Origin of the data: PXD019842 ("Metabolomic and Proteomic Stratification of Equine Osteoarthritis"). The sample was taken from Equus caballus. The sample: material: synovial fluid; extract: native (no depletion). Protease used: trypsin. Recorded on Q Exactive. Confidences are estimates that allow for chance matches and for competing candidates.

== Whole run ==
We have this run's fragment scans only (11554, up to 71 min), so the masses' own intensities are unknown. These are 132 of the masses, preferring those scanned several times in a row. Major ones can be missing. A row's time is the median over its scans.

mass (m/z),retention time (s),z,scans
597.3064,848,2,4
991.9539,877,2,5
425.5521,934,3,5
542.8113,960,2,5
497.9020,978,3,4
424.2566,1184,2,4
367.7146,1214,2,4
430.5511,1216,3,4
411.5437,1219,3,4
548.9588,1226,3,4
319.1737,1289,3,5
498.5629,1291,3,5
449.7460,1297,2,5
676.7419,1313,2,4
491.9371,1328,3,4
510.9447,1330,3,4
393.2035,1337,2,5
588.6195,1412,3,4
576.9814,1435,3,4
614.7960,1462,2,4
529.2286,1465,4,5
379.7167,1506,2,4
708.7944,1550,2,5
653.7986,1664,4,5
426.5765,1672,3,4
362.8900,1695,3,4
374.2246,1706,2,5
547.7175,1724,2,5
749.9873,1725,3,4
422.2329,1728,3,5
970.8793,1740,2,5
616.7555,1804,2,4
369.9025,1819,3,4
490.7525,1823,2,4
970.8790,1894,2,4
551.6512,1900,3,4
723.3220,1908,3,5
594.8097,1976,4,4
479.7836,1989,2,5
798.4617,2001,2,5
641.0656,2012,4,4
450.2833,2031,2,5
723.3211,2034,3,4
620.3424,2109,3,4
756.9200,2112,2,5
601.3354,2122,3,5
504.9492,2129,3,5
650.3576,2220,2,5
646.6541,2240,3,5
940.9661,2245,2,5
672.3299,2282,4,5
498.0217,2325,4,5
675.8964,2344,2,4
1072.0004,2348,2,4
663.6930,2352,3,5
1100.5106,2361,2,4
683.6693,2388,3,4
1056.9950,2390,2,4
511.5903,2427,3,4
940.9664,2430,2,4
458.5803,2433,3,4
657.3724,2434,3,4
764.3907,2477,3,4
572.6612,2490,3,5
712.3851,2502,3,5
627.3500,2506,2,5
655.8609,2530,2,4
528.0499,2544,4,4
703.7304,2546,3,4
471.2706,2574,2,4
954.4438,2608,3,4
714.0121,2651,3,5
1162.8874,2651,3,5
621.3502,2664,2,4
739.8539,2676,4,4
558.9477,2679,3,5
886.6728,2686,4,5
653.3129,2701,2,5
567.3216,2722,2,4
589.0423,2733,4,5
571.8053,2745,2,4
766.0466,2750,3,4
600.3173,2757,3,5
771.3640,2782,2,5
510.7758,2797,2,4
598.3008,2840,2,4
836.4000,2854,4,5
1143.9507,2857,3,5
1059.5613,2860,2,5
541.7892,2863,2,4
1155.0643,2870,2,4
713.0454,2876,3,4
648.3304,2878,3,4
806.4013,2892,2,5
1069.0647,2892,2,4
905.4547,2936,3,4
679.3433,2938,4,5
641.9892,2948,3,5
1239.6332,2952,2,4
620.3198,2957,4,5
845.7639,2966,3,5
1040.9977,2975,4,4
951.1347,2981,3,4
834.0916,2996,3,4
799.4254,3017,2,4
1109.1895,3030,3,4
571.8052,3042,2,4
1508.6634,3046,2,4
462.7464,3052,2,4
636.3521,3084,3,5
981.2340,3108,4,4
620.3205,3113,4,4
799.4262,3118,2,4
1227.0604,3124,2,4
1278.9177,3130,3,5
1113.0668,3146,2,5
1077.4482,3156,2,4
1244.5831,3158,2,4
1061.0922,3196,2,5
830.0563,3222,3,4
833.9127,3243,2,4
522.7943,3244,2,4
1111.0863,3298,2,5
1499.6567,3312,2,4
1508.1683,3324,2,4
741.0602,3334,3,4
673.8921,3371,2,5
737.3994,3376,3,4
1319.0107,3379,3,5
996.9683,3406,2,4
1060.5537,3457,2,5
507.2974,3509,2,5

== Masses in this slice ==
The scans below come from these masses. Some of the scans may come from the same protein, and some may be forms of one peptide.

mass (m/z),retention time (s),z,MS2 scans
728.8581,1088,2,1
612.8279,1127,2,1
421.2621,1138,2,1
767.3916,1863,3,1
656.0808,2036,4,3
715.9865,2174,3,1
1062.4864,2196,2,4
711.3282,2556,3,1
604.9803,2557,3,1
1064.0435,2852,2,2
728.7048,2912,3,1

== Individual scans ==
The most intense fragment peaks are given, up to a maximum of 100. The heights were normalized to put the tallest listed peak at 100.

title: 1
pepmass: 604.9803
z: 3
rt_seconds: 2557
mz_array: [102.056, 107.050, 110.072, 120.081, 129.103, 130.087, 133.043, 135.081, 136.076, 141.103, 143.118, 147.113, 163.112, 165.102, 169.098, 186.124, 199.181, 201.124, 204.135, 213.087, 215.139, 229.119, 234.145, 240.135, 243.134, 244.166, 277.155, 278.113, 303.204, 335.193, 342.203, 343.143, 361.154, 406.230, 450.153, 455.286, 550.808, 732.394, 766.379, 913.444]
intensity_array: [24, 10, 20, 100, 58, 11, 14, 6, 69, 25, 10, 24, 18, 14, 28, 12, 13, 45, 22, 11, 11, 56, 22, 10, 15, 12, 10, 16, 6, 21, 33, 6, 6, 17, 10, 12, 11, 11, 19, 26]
Ion assignments:
- 147.113: y1 +K
- 234.145: y2 +S
- 335.193: y3 +T
- 406.230: y4 +A
- 766.379: y7 +C(cam)SL
- 913.444: y8 +F
- 229.119: b2 +VE
- 342.203: b3 +L
- 455.286: b4 +L
- 732.394: b6 +YN
- 129.103: y1-H2O
- 130.087: y1-NH3
- 201.124: a2
- 141.103: internal PA-CO
- 169.098: internal PA
- 215.139: internal EL-CO
- 243.134: internal EL
- 277.155: internal LY
- 278.113: internal YN
- 343.143: internal C(cam)SL-H2O
- 361.154: internal C(cam)SL
- 102.056: imm(E)
- 120.081: imm(F)
- 133.043: imm(C(cam))
- 136.076: imm(Y)
Leading candidate: VELLYNPAFC(cam)SLATSK - 99%

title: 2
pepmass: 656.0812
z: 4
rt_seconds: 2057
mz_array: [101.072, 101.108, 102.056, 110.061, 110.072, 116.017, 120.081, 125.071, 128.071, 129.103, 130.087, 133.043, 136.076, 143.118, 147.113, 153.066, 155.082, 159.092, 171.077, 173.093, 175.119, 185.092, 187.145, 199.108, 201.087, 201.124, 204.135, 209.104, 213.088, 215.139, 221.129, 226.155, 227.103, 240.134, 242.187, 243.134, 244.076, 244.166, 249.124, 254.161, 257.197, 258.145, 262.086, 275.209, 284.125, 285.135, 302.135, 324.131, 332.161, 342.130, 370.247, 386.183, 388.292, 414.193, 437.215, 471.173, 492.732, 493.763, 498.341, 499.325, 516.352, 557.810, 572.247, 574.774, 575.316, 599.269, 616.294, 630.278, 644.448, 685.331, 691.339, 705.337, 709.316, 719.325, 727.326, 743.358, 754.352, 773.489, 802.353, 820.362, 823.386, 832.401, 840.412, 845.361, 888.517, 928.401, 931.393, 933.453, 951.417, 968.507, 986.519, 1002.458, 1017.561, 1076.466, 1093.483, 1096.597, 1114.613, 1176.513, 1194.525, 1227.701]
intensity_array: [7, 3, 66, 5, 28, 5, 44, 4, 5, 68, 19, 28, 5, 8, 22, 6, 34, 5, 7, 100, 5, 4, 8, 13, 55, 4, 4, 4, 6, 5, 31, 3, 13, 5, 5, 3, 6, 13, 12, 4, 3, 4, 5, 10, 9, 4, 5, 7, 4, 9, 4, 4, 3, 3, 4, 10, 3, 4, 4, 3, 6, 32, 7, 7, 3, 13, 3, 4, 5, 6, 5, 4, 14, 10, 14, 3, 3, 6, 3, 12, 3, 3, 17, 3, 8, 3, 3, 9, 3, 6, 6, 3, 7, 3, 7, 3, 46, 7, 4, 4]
Ion assignments:
- 147.113: y1 +K
- 275.209: y2 +K
- 388.292: y3 +I
- 516.352: y4 +Q
- 644.448: y5 +K
- 773.489: y6 +E
- 888.517: y7 +D
- 1017.561: y8 +E
- 1114.613: y9 +P
- 557.810: y9 2+
- 1227.701: y10 +L
- 201.087: b2 +AE
- 302.135: b3 +T
- 754.352: b13 2+
- 129.103: y1-H2O
- 130.087: y1-NH3
- 257.197: y2-H2O
- 498.341: y4-H2O
- 499.325: y4-NH3
- 1096.597: y9-H2O
- 284.125: b3-H2O
- 173.093: a2
- 324.131: internal HAD
- 342.130: internal PED
- 370.247: internal KQI
- 386.183: internal TFH
- 437.215: internal HADI
- 471.173: internal PEDE
- 599.269: internal PEDEK
- 727.326: internal PEDEKQ
- 101.072: imm(Q)
- 101.108: imm(K)
- 102.056: imm(E)
- 110.072: imm(H)
- 120.081: imm(F)
- 133.043: imm(C(cam))
Leading candidate: AETFTFHADIC(cam)TLPEDEKQIKK - 99%

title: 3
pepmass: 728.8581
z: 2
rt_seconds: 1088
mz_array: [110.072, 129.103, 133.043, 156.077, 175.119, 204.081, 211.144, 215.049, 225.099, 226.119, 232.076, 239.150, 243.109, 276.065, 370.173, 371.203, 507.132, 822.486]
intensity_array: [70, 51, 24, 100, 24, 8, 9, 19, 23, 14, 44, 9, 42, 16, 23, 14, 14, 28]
Ion assignments:
- 156.077: y1 +H
- 243.109: y2 +S
- 371.203: y3 +K
- 822.486: y7
- 232.076: b2 +AC(cam)
- 507.132: b4 +C(cam)D
- 225.099: y2-H2O
- 204.081: a2
- 211.144: internal PL
- 276.065: internal C(cam)D
- 110.072: imm(H)
- 133.043: imm(C(cam))
Leading candidate: AC(cam)C(cam)DKPLLQKSH - 99%

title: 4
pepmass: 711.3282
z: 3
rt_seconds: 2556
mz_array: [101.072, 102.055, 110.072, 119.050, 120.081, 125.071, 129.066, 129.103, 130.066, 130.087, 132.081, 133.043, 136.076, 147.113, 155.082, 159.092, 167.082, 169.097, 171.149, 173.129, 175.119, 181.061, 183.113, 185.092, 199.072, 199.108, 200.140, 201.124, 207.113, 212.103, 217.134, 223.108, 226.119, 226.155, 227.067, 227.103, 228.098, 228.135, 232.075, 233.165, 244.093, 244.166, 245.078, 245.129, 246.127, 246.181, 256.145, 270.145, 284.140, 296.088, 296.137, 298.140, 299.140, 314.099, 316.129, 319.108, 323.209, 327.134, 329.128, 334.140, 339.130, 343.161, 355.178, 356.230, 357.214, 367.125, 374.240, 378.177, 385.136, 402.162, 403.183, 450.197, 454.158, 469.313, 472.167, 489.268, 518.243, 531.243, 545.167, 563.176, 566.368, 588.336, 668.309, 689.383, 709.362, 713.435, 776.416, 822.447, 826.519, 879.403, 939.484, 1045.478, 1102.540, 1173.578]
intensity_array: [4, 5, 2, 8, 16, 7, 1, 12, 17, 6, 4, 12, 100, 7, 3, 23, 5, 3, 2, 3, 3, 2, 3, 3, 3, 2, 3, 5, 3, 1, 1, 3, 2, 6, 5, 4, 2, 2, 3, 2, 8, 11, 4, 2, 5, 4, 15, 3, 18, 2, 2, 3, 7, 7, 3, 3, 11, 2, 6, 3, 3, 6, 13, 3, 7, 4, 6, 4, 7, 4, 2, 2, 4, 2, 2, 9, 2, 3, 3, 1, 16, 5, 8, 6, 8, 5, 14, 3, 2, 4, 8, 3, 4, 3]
Ion assignments:
- 147.113: y1 +K
- 246.181: y2 +V
- 374.240: y3 +Q
- 489.268: y4 +D
- 588.336: y5 +V
- 689.383: y6 +T
- 776.416: y7 +S
- 939.484: y8 +Y
- 1102.540: y9 +Y
- 1173.578: y10 +A
- 668.309: y17 3+
- 245.078: b2 +ED
- 563.176: b5 +SAC(cam)
- 129.103: y1-H2O
- 130.087: y1-NH3
- 356.230: y3-H2O
- 357.214: y3-NH3
- 227.067: b2-H2O
- 314.099: b3-H2O
- 385.136: b4-H2O
- 545.167: b5-H2O
- 102.055: a1
- 319.108: internal SAC(cam)
- 343.161: internal VDQ
- 355.178: internal PWA
- 403.183: internal STVD
- 518.243: internal PWAY
- 101.072: imm(Q)
- 133.043: imm(C(cam))
- 136.076: imm(Y)
- 159.092: imm(W)
Leading candidate: EDSAC(cam)IPWAYYSTVDQVK - 99%

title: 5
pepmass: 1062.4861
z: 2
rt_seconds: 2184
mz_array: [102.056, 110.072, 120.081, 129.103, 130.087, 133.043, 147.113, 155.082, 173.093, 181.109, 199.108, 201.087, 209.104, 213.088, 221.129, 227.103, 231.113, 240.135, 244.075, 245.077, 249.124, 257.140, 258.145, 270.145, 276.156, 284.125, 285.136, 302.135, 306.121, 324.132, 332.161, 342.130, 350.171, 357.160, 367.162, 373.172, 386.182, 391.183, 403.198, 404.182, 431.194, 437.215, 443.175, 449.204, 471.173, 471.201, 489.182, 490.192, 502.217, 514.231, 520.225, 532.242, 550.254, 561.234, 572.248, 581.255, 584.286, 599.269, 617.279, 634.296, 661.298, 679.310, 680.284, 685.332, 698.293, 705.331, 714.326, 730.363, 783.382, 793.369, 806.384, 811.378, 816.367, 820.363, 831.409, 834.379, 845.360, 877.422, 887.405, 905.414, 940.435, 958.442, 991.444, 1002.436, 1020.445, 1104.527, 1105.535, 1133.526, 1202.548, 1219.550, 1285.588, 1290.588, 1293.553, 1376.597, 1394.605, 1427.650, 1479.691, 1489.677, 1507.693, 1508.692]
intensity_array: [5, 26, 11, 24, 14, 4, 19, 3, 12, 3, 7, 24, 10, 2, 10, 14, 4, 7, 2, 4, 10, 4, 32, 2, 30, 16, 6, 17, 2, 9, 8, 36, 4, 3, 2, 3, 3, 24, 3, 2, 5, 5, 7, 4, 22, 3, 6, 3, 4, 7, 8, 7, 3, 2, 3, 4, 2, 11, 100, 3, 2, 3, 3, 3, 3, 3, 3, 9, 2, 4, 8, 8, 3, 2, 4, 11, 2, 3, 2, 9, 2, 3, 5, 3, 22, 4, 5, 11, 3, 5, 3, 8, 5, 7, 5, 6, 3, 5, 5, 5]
Compared with scan 2, the neutral mass is about 497.34 Da lighter. The peaks in common include scan 2's b2, b3 and y1. Shifted by that mass: that scan's y6 to 276.156 (y2 here), y7 to 391.183 (y3 here), y8 to 520.225 (y4 here), y9 to 617.279 (y5 here), y10 to 730.363 (y6 here).
Ion assignments:
- 147.113: y1 +K
- 276.156: y2 +E
- 391.183: y3 +D
- 520.225: y4 +E
- 617.279: y5 +P
- 730.363: y6 +L
- 831.409: y7 +T
- 991.444: y8 +C(cam)
- 1104.527: y9 +I
- 1219.550: y10 +D
- 1290.588: y11 +A
- 1427.650: y12 +H
- 714.326: y12 2+
- 201.087: b2 +AE
- 302.135: b3 +T
- 449.204: b4 +F
- 550.254: b5 +T
- 834.379: b7 +FH
- 905.414: b8 +A
- 1020.445: b9 +D
- 1133.526: b10 +I
- 1293.553: b11 +C(cam)
- 1394.605: b12 +T
- 1507.693: b13 +L
- 129.103: y1-H2O
- 130.087: y1-NH3
- 258.145: y2-H2O
- 373.172: y3-H2O
- 502.217: y4-H2O
- 599.269: y5-H2O
- 284.125: b3-H2O
- 431.194: b4-H2O
- 532.242: b5-H2O
- 679.310: b6-H2O
- 816.367: b7-H2O
- 887.405: b8-H2O
- 1002.436: b9-H2O
- 1376.597: b12-H2O
- 1489.677: b13-H2O
- 173.093: a2
- 806.384: a7
- 877.422: a8
- 1105.535: a10
- 1479.691: a13
- 181.109: internal HA-CO
- 199.108: internal PE-CO
- 209.104: internal HA
- 221.129: internal TF-CO
- 227.103: internal PE
- 231.113: internal TF-H2O
- 245.077: internal ED
- 249.124: internal TF
- 257.140: internal FH-CO
- 285.136: internal FH
- 324.132: internal HAD
- 332.161: internal TFT-H2O
- 342.130: internal PED
- 350.171: internal TFT
- 386.182: internal TFH
- 437.215: internal HADI
- 471.173: internal PEDE
- 471.201: internal FHAD
- 102.056: imm(E)
- 110.072: imm(H)
- 120.081: imm(F)
- 133.043: imm(C(cam))
- 1508.692: b13 isotope
Leading candidate: AETFTFHADIC(cam)TLPEDEK - 99%

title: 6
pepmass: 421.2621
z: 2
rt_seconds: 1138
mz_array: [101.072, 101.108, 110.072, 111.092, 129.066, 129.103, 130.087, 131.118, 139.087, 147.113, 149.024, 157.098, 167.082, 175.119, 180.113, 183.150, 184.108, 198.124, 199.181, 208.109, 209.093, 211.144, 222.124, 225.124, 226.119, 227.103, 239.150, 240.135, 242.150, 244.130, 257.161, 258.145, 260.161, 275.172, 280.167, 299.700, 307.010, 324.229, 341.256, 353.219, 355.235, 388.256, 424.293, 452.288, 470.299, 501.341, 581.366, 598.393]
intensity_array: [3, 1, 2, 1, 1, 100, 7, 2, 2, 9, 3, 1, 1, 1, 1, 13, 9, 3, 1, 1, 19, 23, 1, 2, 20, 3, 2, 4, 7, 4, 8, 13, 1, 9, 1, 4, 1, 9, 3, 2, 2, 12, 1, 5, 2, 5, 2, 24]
Ion assignments:
- 147.113: y1 +K
- 275.172: y2 +Q
- 388.256: y3 +L
- 501.341: y4 +L
- 598.393: y5 +P
- 299.700: y5 2+
- 244.130: b2 +DK
- 129.103: y1-H2O
- 130.087: y1-NH3
- 257.161: y2-H2O
- 258.145: y2-NH3
- 581.366: y5-NH3
- 355.235: y6-NH3 2+
- 226.119: b2-H2O
- 227.103: b2-NH3
- 324.229: internal PLL
- 452.288: internal PLLQ
- 101.072: imm(Q)
- 101.108: imm(K)
Leading candidate: DKPLLQK - 99%

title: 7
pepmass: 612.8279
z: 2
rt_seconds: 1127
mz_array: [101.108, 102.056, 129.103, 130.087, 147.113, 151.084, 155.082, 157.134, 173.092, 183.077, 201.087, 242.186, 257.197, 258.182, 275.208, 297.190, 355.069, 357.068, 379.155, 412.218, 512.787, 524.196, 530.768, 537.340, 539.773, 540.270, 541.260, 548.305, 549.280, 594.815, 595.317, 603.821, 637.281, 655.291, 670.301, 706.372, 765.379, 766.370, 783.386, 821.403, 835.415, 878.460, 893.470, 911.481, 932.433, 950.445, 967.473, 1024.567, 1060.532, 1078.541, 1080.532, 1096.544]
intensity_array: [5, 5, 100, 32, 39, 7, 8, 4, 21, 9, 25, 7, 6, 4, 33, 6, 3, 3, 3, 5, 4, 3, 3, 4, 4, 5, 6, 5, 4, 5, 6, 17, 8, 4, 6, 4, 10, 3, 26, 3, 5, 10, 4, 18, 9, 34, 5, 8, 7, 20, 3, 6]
Ion assignments:
- 147.113: y1 +K
- 275.208: y2 +K
- 412.218: y3 +D(na)
- 541.260: y4 +E
- 670.301: y5 +E
- 783.386: y6 +L
- 911.481: y7 +K
- 1024.567: y8 +L
- 512.787: y8 2+
- 548.305: y9 2+ +A
- 201.087: b2 +EA
- 950.445: b8
- 1078.541: b9 +K
- 539.773: b9 2+
- 129.103: y1-H2O
- 130.087: y1-NH3
- 257.197: y2-H2O
- 258.182: y2-NH3
- 765.379: y6-H2O
- 893.470: y7-H2O
- 183.077: b2-H2O
- 537.340: b5-H2O
- 932.433: b8-H2O
- 1060.532: b9-H2O
- 530.768: b9-H2O 2+
- 102.056: a1
- 173.092: a2
- 603.821: precursor-H2O 2+
- 242.186: internal LK
- 524.196: internal EED(na)K
- 101.108: imm(K)
- 540.270: b9 2+ isotope
Leading candidate: EALKLEEDKK and a sodium ion in place of a proton (+21.982 Da), position not fixed by the fragments - 90%

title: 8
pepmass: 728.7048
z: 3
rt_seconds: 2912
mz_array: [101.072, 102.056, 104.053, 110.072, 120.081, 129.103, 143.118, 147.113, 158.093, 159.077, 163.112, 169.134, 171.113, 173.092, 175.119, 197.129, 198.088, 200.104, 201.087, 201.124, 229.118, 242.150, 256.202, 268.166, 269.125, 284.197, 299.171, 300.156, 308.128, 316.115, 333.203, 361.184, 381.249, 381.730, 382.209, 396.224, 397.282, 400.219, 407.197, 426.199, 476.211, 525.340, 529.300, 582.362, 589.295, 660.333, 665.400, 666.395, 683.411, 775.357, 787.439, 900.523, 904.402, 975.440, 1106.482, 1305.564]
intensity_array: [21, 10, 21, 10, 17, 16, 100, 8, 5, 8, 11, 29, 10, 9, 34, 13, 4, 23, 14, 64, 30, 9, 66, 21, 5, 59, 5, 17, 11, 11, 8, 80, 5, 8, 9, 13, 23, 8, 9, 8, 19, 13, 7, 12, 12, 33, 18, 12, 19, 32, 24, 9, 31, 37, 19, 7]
Ion assignments:
- 175.119: y1 +R
- 361.184: y3 +GE
- 476.211: y4 +D
- 589.295: y5 +I
- 660.333: y6 +A
- 775.357: y7 +D
- 904.402: y8 +E
- 975.440: y9 +A
- 1106.482: y10 +M
- 171.113: b1 +(cam)-I
- 284.197: b2 +L
- 397.282: b3 +L
- 525.340: b4 +Q
- 582.362: b5 +G
- 683.411: b6 +T
- 158.093: y1-NH3
- 665.400: b6-H2O
- 143.118: a1
- 256.202: a2
- 159.077: internal GT
- 169.134: internal PV-CO
- 173.092: internal AE-CO
- 197.129: internal PV
- 200.104: internal AQ
- 201.087: internal AE
- 201.124: internal ID-CO
- 229.118: internal ID
- 242.150: internal LQ
- 268.166: internal PVA
- 299.171: internal LQG
- 300.156: internal DAI
- 316.115: internal AED
- 396.224: internal PVAQ
- 400.219: internal LQGT
- 101.072: imm(Q)
- 102.056: imm(E)
- 104.053: imm(M)
Leading candidate: (cam)-ILLQGTPVAQMAEDAIDGER - 90%

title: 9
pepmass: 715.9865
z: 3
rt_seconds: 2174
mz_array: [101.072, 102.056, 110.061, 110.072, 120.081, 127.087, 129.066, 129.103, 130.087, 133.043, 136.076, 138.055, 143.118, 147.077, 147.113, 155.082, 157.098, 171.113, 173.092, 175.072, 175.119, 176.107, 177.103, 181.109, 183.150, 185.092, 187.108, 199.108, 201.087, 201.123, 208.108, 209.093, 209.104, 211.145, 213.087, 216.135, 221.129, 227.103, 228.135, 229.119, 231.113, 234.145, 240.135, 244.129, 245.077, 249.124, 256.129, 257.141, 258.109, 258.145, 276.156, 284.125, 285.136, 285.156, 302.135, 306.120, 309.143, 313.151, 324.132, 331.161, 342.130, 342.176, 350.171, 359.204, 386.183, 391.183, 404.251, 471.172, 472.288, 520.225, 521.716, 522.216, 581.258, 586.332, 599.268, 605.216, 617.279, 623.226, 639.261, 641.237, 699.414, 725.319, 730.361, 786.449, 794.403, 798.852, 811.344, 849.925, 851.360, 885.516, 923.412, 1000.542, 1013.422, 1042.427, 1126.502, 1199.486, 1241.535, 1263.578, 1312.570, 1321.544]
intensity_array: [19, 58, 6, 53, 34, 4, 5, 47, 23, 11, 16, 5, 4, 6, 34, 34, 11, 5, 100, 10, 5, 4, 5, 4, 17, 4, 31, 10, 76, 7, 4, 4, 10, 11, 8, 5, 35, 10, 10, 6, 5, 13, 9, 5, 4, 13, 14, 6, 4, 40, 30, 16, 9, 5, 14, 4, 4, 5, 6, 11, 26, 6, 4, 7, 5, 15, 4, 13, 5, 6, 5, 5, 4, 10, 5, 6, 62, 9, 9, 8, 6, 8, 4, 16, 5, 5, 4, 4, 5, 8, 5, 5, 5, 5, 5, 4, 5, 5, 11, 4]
Compared with scan 5, this peptide measures about 21.98 Da heavier. The peaks in common include scan 5's b2, b3, y1, y2, y3, y4, y5 and y6. Moved by the same mass, divided by the ion's charge: that scan's b9 to 1042.427, y10 to 1241.535, y11 to 1312.570, y12 2+ to 725.319.
Ion assignments:
- 147.113: y1 +K
- 276.156: y2 +E
- 391.183: y3 +D
- 520.225: y4 +E
- 617.279: y5 +P
- 309.143: y5 2+
- 730.361: y6 +L
- 1241.535: y10
- 1312.570: y11 +A
- 725.319: y12 2+ +H
- 798.852: y13 2+ +F
- 201.087: b2 +AE
- 302.135: b3 +T
- 1042.427: b9
- 521.716: b9 2+
- 129.103: y1-H2O
- 130.087: y1-NH3
- 258.145: y2-H2O
- 599.268: y5-H2O
- 284.125: b3-H2O
- 173.092: a2
- 181.109: internal HA-CO
- 183.150: internal LP-CO
- 199.108: internal PE-CO
- 209.093: internal PE-H2O
- 209.104: internal HA
- 211.145: internal LP
- 221.129: internal TF-CO
- 227.103: internal PE
- 231.113: internal TF-H2O
- 245.077: internal ED
- 249.124: internal TF
- 257.141: internal FH-CO
- 285.136: internal FH
- 342.130: internal PED
- 350.171: internal TFT
- 386.183: internal TFH
- 471.172: internal PEDE
- 102.056: imm(E)
- 110.072: imm(H)
- 120.081: imm(F)
- 133.043: imm(C(cam))
- 522.216: b9 2+ isotope
Leading candidate: AETFTFHADIC(cam)TLPEDEK and a sodium ion in place of a proton (+21.982 Da), position not fixed by the fragments - 90%

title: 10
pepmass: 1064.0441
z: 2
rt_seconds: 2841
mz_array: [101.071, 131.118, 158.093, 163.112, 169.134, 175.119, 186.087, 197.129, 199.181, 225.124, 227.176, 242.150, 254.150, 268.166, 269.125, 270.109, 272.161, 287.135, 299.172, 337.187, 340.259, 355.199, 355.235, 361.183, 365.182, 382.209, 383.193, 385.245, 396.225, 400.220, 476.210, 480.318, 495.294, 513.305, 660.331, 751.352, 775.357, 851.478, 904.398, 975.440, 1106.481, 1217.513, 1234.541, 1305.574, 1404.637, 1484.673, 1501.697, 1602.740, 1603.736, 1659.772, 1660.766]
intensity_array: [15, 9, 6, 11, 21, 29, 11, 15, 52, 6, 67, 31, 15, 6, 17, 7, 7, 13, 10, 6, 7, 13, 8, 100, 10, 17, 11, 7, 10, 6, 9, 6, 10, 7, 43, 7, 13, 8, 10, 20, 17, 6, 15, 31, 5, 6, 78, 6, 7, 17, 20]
Relative to scan 8, this peptide measures about 57.02 Da lighter. Recurring here: scan 8's y1, y3, y4, y6, y7, y8, y9 and y10. Moved by the same mass: scan 8's b2 to 227.176, b3 to 340.259.
Ion assignments:
- 175.119: y1 +R
- 361.183: y3 +GE
- 476.210: y4 +D
- 660.331: y6 +AI
- 775.357: y7 +D
- 904.398: y8 +E
- 975.440: y9 +A
- 1106.481: y10 +M
- 1234.541: y11 +Q
- 1305.574: y12 +A
- 1404.637: y13 +V
- 1501.697: y14 +P
- 751.352: y14 2+
- 1602.740: y15 +T
- 1659.772: y16 +G
- 227.176: b2 +IL
- 340.259: b3 +L
- 158.093: y1-NH3
- 287.135: y2-NH3
- 1217.513: y11-NH3
- 1484.673: y14-NH3
- 199.181: a2
- 169.134: internal PV-CO
- 186.087: internal QG
- 197.129: internal PV
- 242.150: internal LQ
- 268.166: internal PVA
- 299.172: internal LQG
- 355.199: internal GTPV
- 355.235: internal LLQ
- 396.225: internal PVAQ
- 400.220: internal LQGT
- 101.071: imm(Q)
- 1603.736: y15 isotope
- 1660.766: y16 isotope
Leading candidate: ILLQGTPVAQMAEDAIDGER - 99%

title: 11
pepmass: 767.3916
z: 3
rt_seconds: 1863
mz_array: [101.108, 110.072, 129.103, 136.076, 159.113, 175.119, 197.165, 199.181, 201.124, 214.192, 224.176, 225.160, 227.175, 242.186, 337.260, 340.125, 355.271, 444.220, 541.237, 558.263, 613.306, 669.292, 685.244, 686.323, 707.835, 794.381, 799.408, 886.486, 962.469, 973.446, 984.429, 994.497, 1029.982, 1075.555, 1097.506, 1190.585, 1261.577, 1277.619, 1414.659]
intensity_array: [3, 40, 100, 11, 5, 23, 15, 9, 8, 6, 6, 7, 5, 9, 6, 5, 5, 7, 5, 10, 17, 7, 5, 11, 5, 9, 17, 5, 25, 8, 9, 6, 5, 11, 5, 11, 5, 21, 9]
Ion assignments:
- 175.119: y1 +R
- 444.220: y4 +GPD
- 558.263: y5 +N
- 686.323: y6 +Q
- 799.408: y7 +L
- 962.469: y8 +Y
- 1075.555: y9 +I
- 1190.585: y10 +D
- 1277.619: y11 +S
- 1414.659: y12 +H
- 707.835: y12 2+
- 973.446: y17 2+
- 1029.982: y18 2+ +I
- 242.186: b2 +KL
- 355.271: b3 +I
- 886.486: b8
- 613.306: b11 2+ +HSD
- 541.237: y5-NH3
- 669.292: y6-NH3
- 224.176: b2-H2O
- 225.160: b2-NH3
- 337.260: b3-H2O
- 101.108: a1
- 214.192: a2
- 199.181: internal LI-CO
- 201.124: internal IS
- 227.175: internal LI
- 340.125: internal HSD
- 110.072: imm(H)
- 136.076: imm(Y)
Leading candidate: KLISVDTEHSDIYLQNGPDR - 99%

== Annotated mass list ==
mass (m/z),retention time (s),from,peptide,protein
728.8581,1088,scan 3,AC(cam)C(cam)DKPLLQKSH,ALB
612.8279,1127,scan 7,"EALKLEEDKK and a sodium ion in place of a proton (+21.982 Da), position not fixed by the fragments",Complement C3 (A0A9L0RG95)
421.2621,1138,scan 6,DKPLLQK,ALB
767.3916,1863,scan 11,KLISVDTEHSDIYLQNGPDR,Ceruloplasmin (F6PQ46)
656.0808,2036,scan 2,AETFTFHADIC(cam)TLPEDEKQIKK,ALB
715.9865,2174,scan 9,AETFTFHADIC(cam)TLPEDEK with a sodium ion in place of a proton (+21.982 Da); the site is not settled,ALB
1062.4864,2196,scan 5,AETFTFHADIC(cam)TLPEDEK,ALB
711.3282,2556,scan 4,EDSAC(cam)IPWAYYSTVDQVK,Ceruloplasmin (F6PQ46)
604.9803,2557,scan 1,VELLYNPAFC(cam)SLATSK,Complement C3 (A0A9L0RG95)
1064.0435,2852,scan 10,ILLQGTPVAQMAEDAIDGER,Complement C3 (A0A9L0RG95)
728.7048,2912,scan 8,(cam)-ILLQGTPVAQMAEDAIDGER,Complement C3 (A0A9L0RG95)

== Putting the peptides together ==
- Scans 1, 7, 8 and 10: 3 peptides of Complement C3 (C3, A0A9L0RG95). These scans cover residues 937-952, 1053-1072 and 1665-1674 of its 1736 residues.
- Scans 2, 3, 5, 6 and 9: 4 peptides of Albumin (ALB, P35747). These scans cover residues 300-311 and 527-548 of its 607 residues.
- Scans 4 and 11: 2 peptides of Ceruloplasmin (CP, F6PQ46). These scans cover residues 42-61 and 868-885 of its 1066 residues.